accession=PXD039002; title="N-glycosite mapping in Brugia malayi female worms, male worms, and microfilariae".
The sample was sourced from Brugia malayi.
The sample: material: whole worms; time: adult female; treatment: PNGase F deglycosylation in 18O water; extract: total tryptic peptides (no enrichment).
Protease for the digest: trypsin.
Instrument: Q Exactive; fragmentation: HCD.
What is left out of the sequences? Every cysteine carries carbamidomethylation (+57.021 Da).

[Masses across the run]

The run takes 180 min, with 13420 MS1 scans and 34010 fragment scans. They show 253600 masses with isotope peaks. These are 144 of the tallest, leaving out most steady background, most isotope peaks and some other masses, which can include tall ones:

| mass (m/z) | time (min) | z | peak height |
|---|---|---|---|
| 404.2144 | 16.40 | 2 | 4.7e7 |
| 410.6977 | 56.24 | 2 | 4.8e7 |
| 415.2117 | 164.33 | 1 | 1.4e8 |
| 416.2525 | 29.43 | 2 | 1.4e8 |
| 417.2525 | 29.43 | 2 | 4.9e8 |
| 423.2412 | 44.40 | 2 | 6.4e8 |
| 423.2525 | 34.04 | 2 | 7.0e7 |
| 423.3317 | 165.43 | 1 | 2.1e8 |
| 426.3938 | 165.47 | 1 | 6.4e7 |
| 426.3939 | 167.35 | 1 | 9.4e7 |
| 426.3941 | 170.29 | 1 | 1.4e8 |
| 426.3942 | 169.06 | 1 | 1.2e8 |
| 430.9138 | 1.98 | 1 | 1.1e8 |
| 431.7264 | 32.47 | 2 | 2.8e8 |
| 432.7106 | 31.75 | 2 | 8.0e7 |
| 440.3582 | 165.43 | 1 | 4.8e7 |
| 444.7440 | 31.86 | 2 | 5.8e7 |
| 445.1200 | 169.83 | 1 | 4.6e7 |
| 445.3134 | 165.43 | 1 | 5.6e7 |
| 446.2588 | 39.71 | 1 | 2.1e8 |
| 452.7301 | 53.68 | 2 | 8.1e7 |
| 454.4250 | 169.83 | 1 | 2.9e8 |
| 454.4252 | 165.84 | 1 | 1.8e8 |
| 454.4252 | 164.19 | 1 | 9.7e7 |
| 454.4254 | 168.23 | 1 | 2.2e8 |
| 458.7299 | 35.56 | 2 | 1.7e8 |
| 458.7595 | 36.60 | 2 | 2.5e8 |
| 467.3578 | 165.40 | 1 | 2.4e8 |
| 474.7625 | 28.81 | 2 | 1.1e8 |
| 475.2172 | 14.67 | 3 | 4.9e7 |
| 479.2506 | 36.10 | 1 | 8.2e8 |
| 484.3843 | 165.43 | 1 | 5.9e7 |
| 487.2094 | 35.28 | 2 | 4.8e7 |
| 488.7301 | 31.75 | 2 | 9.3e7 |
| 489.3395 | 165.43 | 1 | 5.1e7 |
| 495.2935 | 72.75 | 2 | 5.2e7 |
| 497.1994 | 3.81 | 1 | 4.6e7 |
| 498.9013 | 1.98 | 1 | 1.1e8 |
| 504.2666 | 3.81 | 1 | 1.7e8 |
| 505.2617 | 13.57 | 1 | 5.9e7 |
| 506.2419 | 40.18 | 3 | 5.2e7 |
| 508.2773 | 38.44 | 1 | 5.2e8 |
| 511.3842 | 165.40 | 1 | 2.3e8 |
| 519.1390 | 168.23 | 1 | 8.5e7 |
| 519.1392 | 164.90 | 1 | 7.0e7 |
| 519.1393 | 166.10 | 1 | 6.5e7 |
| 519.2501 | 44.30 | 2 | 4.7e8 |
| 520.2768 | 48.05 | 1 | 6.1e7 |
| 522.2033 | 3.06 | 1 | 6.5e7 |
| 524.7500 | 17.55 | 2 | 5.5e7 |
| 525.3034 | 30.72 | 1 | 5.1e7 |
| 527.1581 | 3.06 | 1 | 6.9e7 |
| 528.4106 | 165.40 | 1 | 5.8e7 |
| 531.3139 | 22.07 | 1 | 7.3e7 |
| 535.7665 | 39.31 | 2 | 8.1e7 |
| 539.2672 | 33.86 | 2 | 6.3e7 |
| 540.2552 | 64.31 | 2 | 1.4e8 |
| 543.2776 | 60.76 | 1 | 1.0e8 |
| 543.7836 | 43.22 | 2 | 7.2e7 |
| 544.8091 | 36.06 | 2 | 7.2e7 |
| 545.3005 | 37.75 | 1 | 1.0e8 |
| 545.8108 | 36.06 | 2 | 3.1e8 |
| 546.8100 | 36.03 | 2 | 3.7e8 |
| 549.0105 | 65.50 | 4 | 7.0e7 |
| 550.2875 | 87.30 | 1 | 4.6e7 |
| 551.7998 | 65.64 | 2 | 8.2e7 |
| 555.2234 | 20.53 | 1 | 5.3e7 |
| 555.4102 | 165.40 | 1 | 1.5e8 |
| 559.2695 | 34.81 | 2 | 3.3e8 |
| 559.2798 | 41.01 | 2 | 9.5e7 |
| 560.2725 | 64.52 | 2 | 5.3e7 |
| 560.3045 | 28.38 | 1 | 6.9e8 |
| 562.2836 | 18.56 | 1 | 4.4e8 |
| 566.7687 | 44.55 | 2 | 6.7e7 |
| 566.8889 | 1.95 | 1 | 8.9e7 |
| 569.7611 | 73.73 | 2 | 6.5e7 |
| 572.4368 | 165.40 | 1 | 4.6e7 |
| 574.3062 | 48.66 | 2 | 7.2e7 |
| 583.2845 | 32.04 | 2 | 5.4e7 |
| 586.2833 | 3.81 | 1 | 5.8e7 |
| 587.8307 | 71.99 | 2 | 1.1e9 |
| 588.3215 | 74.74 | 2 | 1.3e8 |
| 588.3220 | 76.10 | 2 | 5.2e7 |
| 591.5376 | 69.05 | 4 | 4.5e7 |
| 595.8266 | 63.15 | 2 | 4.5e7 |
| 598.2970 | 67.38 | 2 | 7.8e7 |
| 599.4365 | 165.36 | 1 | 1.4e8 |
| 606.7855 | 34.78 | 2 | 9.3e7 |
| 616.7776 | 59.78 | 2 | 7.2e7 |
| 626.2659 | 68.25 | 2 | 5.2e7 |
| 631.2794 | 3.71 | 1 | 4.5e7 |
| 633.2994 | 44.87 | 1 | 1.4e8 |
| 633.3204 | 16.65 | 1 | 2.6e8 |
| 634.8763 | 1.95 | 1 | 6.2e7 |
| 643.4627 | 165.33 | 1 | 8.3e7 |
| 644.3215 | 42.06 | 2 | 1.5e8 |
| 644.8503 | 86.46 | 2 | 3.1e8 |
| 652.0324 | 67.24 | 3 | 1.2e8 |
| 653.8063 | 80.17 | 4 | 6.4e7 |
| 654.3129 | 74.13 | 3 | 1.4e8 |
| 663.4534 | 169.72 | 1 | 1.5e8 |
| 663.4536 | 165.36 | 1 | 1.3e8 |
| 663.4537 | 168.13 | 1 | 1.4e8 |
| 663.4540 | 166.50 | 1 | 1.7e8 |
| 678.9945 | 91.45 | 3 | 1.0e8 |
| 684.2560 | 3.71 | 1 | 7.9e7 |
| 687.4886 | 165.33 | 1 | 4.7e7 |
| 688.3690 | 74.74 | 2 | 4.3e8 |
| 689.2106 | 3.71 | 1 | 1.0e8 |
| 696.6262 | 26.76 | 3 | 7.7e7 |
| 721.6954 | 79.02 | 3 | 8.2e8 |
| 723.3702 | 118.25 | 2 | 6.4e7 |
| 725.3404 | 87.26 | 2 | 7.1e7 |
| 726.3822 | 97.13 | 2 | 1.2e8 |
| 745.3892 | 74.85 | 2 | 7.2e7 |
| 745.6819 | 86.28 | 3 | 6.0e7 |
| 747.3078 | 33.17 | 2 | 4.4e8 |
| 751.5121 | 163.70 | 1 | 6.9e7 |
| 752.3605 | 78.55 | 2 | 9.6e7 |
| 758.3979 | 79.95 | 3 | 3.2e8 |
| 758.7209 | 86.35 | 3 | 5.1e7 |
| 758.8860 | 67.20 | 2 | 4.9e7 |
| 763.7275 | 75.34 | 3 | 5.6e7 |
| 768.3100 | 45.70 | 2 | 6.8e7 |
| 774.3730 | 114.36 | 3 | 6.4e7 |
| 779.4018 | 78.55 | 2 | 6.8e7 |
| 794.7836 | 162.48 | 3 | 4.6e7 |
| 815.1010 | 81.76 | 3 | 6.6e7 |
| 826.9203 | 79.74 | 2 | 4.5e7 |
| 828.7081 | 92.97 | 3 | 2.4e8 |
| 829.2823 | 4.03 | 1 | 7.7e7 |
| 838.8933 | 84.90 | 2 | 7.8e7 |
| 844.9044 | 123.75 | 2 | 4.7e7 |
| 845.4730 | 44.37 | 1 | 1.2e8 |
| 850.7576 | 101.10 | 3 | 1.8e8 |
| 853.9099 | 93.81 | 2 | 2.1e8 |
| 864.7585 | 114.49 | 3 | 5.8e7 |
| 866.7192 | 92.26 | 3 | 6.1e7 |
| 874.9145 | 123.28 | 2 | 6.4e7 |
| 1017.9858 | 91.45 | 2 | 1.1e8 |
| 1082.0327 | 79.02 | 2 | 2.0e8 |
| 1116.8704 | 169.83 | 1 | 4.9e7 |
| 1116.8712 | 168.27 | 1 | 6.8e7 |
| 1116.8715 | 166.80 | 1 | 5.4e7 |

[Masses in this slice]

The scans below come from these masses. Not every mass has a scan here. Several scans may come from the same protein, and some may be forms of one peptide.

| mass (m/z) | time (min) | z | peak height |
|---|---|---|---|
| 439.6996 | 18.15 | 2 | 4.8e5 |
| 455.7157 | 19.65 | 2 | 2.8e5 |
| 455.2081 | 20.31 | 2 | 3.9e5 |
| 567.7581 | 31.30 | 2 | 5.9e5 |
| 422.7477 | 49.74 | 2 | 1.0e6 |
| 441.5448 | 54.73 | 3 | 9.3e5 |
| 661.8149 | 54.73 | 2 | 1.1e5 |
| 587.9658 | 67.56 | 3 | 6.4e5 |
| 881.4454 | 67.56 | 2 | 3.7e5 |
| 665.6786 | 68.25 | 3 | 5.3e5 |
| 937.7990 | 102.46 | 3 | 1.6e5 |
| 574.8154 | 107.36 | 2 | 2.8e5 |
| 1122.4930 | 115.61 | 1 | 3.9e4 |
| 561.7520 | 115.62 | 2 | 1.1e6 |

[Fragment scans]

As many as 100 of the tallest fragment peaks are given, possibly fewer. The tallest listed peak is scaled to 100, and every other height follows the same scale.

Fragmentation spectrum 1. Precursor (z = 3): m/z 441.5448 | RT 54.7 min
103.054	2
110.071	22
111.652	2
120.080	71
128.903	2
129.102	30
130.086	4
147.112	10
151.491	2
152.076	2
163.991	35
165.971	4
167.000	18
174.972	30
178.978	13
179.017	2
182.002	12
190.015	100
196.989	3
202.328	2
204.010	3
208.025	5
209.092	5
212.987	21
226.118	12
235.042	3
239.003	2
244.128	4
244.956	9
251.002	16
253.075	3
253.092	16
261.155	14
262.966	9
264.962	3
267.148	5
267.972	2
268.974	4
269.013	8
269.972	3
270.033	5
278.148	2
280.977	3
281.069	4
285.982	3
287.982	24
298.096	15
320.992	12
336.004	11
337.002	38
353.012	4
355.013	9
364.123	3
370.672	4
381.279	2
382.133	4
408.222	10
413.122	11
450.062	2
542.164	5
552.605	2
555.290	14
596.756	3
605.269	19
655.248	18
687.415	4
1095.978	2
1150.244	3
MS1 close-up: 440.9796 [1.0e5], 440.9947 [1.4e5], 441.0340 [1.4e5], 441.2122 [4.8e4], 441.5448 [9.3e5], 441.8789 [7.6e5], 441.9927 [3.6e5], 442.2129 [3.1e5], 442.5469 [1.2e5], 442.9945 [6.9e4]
Labelled peaks: 147.11 is y1; 261.16 is y2; 408.22 is y3; 555.29 is y4; 278.15 is y4^2+; 605.27 is y9^2+; 655.25 is b5; 129.10 is y1-H2O; 130.09 is y1-NH3; 244.13 is y2-NH3; 596.76 is y9-NH3^2+; 364.12 is internal HDE-H2O; 382.13 is internal HDE; 413.12 is internal CHD; 542.16 is internal CHDE; 110.07 is H immonium; 120.08 is F immonium
Likeliest peptide: ICHDELFFNK
Match probability: 0.99

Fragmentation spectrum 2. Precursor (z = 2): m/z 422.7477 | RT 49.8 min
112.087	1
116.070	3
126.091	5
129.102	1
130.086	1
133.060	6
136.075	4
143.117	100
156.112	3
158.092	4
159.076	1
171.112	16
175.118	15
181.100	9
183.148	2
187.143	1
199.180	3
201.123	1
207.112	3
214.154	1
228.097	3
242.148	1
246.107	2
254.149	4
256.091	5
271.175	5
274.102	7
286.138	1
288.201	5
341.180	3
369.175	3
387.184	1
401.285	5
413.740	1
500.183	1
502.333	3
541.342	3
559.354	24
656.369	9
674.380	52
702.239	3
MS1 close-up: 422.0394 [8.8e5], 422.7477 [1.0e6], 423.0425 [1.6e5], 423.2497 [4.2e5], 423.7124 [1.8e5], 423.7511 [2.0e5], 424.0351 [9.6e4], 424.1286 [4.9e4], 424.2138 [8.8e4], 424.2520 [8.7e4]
Labelled peaks: 175.12 is y1; 288.20 is y2; 401.29 is y3; 502.33 is y4; 559.35 is y5; 674.38 is y6; 171.11 is b2; 286.14 is b3; 158.09 is y1-NH3; 271.18 is y2-NH3; 541.34 is y5-H2O; 656.37 is y6-H2O; 143.12 is a2; 413.74 is precursor-H2O^2+; 159.08 is internal GT; 256.09 is internal DGT-H2O; 274.10 is internal DGT; 387.18 is internal IDGT; 112.09 is R-NH3 immonium
Likeliest peptide: GIDGTIIR
Match probability: 0.99

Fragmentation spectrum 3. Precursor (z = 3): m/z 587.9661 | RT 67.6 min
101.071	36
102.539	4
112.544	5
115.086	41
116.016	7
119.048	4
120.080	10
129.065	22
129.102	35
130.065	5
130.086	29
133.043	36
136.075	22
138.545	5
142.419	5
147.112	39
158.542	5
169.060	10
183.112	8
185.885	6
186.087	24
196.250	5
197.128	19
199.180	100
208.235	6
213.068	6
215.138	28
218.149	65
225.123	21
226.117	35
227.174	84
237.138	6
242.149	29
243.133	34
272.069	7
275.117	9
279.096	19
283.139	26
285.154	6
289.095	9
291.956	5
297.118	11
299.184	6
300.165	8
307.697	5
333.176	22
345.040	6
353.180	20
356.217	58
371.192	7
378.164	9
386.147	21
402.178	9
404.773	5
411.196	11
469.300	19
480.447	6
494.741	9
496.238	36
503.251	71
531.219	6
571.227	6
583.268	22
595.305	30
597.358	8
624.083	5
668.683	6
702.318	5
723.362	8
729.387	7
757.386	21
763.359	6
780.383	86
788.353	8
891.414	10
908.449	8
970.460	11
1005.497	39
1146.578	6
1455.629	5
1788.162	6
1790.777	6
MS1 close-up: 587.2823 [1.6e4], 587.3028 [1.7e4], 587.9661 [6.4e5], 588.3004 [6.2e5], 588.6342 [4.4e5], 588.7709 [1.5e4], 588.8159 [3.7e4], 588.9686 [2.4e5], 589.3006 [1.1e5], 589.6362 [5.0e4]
Labelled peaks: 147.11 is y1; 218.15 is y2; 333.18 is y3; 496.24 is y4; 595.31 is y5; 723.36 is y6; 780.38 is y7; 908.45 is y8; 1005.50 is y9; 503.25 is y9^2+; 583.27 is y10^2+; 227.17 is b2; 356.22 is b3; 469.30 is b4; 597.36 is b5; 757.39 is b6; 129.10 is y1-H2O; 130.09 is y1-NH3; 353.18 is y6-H2O^2+; 763.36 is y7-NH3; 891.41 is y8-NH3; 494.74 is y9-NH3^2+; 199.18 is a2; 186.09 is internal QG; 215.14 is internal LE-CO; 225.12 is internal LE-H2O; 226.12 is internal PQ; 242.15 is internal LQ; 243.13 is internal LE; 279.10 is internal YD; 283.14 is internal PQG; 285.15 is internal GQV; 289.10 is internal QC; 371.19 is internal ELQ; 378.16 is internal VYD; 386.15 is internal QCP; 402.18 is internal LQC; 411.20 is internal PQGQ; 531.22 is internal ELQC; 101.07 is Q immonium; 133.04 is C(cam) immonium; 136.08 is Y immonium
Likeliest peptide: LLELQCPQGQVYDAK
Match probability: 0.99

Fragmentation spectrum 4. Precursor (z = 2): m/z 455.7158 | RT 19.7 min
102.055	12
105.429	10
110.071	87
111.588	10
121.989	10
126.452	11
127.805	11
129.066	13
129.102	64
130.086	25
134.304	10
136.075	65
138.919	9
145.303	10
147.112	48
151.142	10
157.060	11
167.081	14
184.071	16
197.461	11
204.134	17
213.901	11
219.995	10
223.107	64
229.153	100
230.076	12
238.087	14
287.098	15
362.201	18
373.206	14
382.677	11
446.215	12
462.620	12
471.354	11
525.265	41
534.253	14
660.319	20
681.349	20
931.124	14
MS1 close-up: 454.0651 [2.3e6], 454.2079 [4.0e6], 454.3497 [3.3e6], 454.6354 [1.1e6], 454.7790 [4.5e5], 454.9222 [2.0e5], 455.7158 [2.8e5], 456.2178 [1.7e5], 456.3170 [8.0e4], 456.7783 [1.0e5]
Labelled peaks: 147.11 is y1; 204.13 is y2; 362.20 is y4; 525.27 is y5; 681.35 is y7; 230.08 is b2; 287.10 is b3; 129.10 is y1-H2O; 130.09 is y1-NH3; 136.08 is Y immonium
Likeliest peptide: NDGVYGTGK
Match probability: 0.95

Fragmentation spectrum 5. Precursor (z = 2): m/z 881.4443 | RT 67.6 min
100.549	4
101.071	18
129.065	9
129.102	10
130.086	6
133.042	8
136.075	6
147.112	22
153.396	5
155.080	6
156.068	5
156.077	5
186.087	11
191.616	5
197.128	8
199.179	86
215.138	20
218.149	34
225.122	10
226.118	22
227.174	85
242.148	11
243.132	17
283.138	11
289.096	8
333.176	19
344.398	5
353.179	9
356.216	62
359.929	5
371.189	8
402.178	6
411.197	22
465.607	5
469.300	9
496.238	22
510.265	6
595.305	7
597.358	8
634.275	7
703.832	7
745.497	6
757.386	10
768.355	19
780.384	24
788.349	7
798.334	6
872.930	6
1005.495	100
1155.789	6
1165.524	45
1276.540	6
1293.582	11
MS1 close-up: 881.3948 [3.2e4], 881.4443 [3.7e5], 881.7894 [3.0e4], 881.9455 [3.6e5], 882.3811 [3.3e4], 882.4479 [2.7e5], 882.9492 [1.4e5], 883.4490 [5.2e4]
Same neutral mass as scan 3, in a different charge state and at about the same time. Recurring here: scan 3's b6, y1, y2, y3, y4, y5, y7 and y9.
Labelled peaks: 147.11 is y1; 218.15 is y2; 333.18 is y3; 496.24 is y4; 595.31 is y5; 780.38 is y7; 1005.50 is y9; 1165.52 is y10; 1293.58 is y11; 703.83 is y12^2+; 768.36 is y13^2+; 227.17 is b2; 356.22 is b3; 469.30 is b4; 597.36 is b5; 757.39 is b6; 129.10 is y1-H2O; 130.09 is y1-NH3; 199.18 is a2; 872.93 is precursor-NH3^2+; 186.09 is internal QG; 215.14 is internal LE-CO; 225.12 is internal LE-H2O; 226.12 is internal PQ; 242.15 is internal LQ; 243.13 is internal LE; 283.14 is internal PQG; 289.10 is internal QC; 353.18 is internal ELQ-H2O; 371.19 is internal ELQ; 402.18 is internal LQC; 411.20 is internal PQGQ; 510.27 is internal PQGQV; 101.07 is Q immonium; 133.04 is C(cam) immonium; 136.08 is Y immonium
Likeliest peptide: LLELQCPQGQVYDAK
Match probability: 0.99

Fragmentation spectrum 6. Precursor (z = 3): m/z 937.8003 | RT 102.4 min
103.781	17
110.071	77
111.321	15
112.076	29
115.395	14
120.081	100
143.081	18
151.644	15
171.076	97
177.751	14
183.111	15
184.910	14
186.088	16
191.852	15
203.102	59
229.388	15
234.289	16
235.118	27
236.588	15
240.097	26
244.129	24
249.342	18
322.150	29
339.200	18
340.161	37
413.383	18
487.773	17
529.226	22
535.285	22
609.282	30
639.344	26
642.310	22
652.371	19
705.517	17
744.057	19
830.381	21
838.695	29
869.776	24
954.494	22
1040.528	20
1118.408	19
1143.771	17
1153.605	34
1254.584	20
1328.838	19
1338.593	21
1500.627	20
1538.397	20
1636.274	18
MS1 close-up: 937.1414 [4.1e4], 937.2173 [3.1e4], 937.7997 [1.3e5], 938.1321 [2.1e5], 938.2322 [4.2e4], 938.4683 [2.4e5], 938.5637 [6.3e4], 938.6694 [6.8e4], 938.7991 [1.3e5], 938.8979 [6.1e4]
Labelled peaks: -
Likeliest peptide: no peptide assigned

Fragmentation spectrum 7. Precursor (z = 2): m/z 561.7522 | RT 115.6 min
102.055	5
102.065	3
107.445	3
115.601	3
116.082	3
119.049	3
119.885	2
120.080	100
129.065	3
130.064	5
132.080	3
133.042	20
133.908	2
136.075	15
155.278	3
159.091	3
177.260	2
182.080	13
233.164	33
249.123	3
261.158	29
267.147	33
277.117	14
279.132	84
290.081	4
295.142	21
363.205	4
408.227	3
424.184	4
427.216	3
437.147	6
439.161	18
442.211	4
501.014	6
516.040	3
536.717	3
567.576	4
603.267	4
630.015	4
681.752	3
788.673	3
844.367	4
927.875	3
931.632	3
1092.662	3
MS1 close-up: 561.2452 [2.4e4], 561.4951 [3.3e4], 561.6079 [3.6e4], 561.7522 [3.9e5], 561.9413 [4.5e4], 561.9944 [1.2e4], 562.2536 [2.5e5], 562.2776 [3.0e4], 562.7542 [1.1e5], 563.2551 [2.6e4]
Labelled peaks: 182.08 is y1; 279.13 is y2; 439.16 is y3; 261.16 is b2; 408.23 is b3; 844.37 is b6; 233.16 is a2; 249.12 is internal FE-CO; 267.15 is internal FF-CO; 277.12 is internal FE; 290.08 is internal EC; 295.14 is internal FF; 424.18 is internal FFE; 437.15 is internal FEC; 442.21 is internal FFF; 102.06 is E immonium; 120.08 is F immonium; 133.04 is C(cam) immonium; 136.08 is Y immonium
Likeliest peptide: IFFFECPY
Match probability: 0.95

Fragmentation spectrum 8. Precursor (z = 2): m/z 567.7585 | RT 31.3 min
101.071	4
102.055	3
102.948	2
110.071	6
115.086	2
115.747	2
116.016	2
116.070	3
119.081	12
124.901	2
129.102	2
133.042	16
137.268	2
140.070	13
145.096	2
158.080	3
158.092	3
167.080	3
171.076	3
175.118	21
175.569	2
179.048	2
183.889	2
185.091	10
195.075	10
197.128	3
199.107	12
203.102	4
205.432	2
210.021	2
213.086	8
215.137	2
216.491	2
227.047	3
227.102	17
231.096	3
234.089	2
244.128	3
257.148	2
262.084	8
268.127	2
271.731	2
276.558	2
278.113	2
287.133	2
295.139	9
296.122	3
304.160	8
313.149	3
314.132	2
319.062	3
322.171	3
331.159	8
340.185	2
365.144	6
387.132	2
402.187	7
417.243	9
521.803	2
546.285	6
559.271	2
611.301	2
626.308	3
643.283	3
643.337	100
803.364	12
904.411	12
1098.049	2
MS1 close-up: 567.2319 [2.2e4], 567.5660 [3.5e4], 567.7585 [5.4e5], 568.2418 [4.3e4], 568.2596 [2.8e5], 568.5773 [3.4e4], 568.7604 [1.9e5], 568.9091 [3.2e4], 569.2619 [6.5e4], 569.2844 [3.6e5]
Labelled peaks: 175.12 is y1; 304.16 is y2; 417.24 is y3; 546.29 is y4; 643.34 is y5; 322.17 is y5^2+; 803.36 is y6; 402.19 is y6^2+; 904.41 is y7; 231.10 is b2; 158.09 is y1-NH3; 287.13 is y2-NH3; 626.31 is y5-NH3; 213.09 is b2-H2O; 314.13 is b3-H2O; 102.06 is a1; 203.10 is a2; 199.11 is internal PE-CO; 227.10 is internal PE; 234.09 is internal TC-CO; 262.08 is internal TC; 340.19 is internal PEI; 387.13 is internal CPE; 133.04 is C(cam) immonium
Likeliest peptide: ETTCPEIER
Match probability: 0.99

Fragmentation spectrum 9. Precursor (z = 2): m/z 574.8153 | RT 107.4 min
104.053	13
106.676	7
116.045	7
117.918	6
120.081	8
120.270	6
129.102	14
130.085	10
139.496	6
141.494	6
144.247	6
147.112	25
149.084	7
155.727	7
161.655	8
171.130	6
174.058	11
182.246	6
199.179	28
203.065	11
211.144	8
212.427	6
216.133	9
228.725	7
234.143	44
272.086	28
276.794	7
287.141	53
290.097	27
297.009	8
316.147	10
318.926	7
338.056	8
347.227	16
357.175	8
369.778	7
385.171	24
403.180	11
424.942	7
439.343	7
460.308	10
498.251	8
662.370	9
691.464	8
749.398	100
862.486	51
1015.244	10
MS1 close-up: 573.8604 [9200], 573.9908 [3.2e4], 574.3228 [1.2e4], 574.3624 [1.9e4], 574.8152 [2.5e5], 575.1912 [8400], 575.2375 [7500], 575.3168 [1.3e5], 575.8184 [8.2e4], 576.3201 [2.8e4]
Labelled peaks: 147.11 is y1; 234.14 is y2; 347.23 is y3; 460.31 is y4; 662.37 is y6; 749.40 is y7; 862.49 is y8; 174.06 is b1; 287.14 is b2; 129.10 is y1-H2O; 130.09 is y1-NH3; 216.13 is y2-H2O; 203.07 is internal SD; 272.09 is internal SDS-H2O; 290.10 is internal SDS; 316.15 is internal LSD; 403.18 is internal LSDS; 104.05 is M immonium
Likeliest peptide: [+42.0106]-MLLSDSIISK
Match probability: 0.99

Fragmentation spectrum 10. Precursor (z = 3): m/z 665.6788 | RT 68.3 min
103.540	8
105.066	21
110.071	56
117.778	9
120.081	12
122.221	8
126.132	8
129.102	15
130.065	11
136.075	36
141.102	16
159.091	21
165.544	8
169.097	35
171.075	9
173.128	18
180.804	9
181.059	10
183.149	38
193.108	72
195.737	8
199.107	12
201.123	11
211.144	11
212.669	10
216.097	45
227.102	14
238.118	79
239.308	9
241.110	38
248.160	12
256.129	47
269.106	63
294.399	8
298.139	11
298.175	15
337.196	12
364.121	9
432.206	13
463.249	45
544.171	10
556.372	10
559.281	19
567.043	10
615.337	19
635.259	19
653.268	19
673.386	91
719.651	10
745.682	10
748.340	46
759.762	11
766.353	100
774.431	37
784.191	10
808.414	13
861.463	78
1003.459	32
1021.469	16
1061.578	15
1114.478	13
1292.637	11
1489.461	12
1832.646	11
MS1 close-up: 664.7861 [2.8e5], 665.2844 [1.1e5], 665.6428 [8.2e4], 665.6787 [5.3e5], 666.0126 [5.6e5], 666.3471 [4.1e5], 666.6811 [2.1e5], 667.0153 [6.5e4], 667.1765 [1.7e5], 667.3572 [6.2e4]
Labelled peaks: 248.16 is y2; 463.25 is y4; 673.39 is y6; 337.20 is y6^2+; 774.43 is y7; 861.46 is y8; 1061.58 is y10; 615.34 is y12^2+; 269.11 is b2; 653.27 is b6; 766.35 is b7; 432.21 is b8^2+; 1021.47 is b10; 129.10 is y1-H2O; 635.26 is b6-H2O; 748.34 is b7-H2O; 1003.46 is b10-H2O; 241.11 is a2; 141.10 is internal PA-CO; 169.10 is internal PA; 173.13 is internal SL-CO; 183.15 is internal LP-CO; 199.11 is internal TP; 201.12 is internal SL; 211.14 is internal LP; 216.10 is internal SQ; 227.10 is internal PE; 238.12 is internal PAS-H2O; 256.13 is internal PAS; 298.14 is internal PEA; 298.18 is internal SLP; 110.07 is H immonium
Likeliest peptide: HMPEASLPASISTPISQTK
Match probability: 0.99

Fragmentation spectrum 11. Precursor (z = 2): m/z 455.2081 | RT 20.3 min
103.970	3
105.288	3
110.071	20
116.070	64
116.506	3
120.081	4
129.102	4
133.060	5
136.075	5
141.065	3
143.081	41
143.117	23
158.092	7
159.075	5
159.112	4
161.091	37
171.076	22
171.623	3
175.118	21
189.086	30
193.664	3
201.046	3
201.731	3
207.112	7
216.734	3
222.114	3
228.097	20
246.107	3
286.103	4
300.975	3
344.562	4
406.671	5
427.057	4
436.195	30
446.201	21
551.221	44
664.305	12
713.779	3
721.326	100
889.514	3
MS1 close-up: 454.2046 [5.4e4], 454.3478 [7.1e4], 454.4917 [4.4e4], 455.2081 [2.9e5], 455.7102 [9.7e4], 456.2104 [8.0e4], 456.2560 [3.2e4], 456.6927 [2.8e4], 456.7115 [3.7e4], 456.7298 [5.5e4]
Labelled peaks: 175.12 is y1; 436.20 is y3; 551.22 is y4; 664.31 is y5; 721.33 is y6; 189.09 is b2; 246.11 is b3; 158.09 is y1-NH3; 171.08 is b2-H2O; 228.10 is b3-H2O; 161.09 is a2; 446.20 is precursor-H2O^2+; 141.07 is internal TG-H2O; 159.08 is internal TG
Likeliest peptide: STGLDCTR
Match probability: 0.99

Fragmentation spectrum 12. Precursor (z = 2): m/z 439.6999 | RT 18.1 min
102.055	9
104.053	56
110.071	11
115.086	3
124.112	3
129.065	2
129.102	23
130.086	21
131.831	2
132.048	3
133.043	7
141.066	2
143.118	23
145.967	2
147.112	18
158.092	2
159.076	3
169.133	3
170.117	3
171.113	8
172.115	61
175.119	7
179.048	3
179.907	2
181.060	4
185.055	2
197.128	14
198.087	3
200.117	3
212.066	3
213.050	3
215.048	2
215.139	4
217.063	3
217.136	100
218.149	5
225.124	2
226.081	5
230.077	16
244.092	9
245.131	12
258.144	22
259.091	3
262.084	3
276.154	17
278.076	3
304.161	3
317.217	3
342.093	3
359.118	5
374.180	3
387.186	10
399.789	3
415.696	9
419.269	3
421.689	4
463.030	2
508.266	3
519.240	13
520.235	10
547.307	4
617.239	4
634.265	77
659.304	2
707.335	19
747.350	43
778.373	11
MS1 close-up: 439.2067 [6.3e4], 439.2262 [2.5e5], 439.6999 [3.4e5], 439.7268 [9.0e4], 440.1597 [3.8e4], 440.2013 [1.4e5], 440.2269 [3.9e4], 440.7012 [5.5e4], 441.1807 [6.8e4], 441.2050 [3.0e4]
Labelled peaks: 147.11 is y1; 276.15 is y2; 519.24 is y4; 634.27 is y5; 747.35 is y6; 374.18 is y6^2+; 245.13 is b2; 129.10 is y1-H2O; 130.09 is y1-NH3; 258.14 is y2-H2O; 387.19 is y3-H2O; 617.24 is y5-NH3; 217.14 is a2; 226.08 is internal NE-H2O; 230.08 is internal DN; 244.09 is internal NE; 259.09 is internal EE; 359.12 is internal DNE; 102.06 is E immonium; 104.05 is M immonium
Likeliest peptide: MIDNEEK
Match probability: 0.80

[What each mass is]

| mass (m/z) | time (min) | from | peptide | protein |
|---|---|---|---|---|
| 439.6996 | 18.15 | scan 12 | MIDNEEK (uncertain) | Chitin-binding type-2 domain-containing protein (A0A4E9EXR6), if the peptide is right |
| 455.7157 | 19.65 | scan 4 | NDGVYGTGK | Chitin-binding type-2 domain-containing protein (A0A4E9EXR6) |
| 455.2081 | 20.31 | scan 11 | STGLDCTR | Chitin-binding type-2 domain-containing protein (A0A4E9EXR6) |
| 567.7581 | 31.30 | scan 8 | ETTCPEIER | Chitin-binding type-2 domain-containing protein (A0A4E9EXR6) |
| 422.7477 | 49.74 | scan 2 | GIDGTIIR | Chitin-binding type-2 domain-containing protein (A0A4E9EXR6) |
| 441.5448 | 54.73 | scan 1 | ICHDELFFNK | Chitin-binding type-2 domain-containing protein (A0A4E9EXR6) |
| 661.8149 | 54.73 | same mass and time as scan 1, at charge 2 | ICHDELFFNK | Chitin-binding type-2 domain-containing protein (A0A4E9EXR6) |
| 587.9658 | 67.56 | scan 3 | LLELQCPQGQVYDAK | Chitin-binding type-2 domain-containing protein (A0A4E9EXR6) |
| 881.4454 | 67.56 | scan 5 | LLELQCPQGQVYDAK | Chitin-binding type-2 domain-containing protein (A0A4E9EXR6) |
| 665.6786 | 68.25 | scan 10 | HMPEASLPASISTPISQTK | Chitin-binding type-2 domain-containing protein (A0A4E9EXR6) |
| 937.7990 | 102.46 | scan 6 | unassigned | - |
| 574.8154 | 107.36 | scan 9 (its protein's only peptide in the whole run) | [+42.0106]-MLLSDSIISK | Bma-ced-9.1 (rests on one peptide) |
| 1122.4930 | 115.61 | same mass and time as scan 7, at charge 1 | IFFFECPY | Chitin-binding type-2 domain-containing protein (A0A4E9EXR6) |
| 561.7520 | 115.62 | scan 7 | IFFFECPY | Chitin-binding type-2 domain-containing protein (A0A4E9EXR6) |

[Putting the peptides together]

- Scans 1, 2, 3, 4, 5, 7, 8, 10 and 11: 8 peptides of Chitin-binding type-2 domain-containing protein (Bm14333, A0A4E9EXR6). These scans cover residues 23-30, 103-111, 270-279, 334-348, 494-512, 547-554, 584-592 and 603-610 of its 673 residues. Scan 12 may belong here too.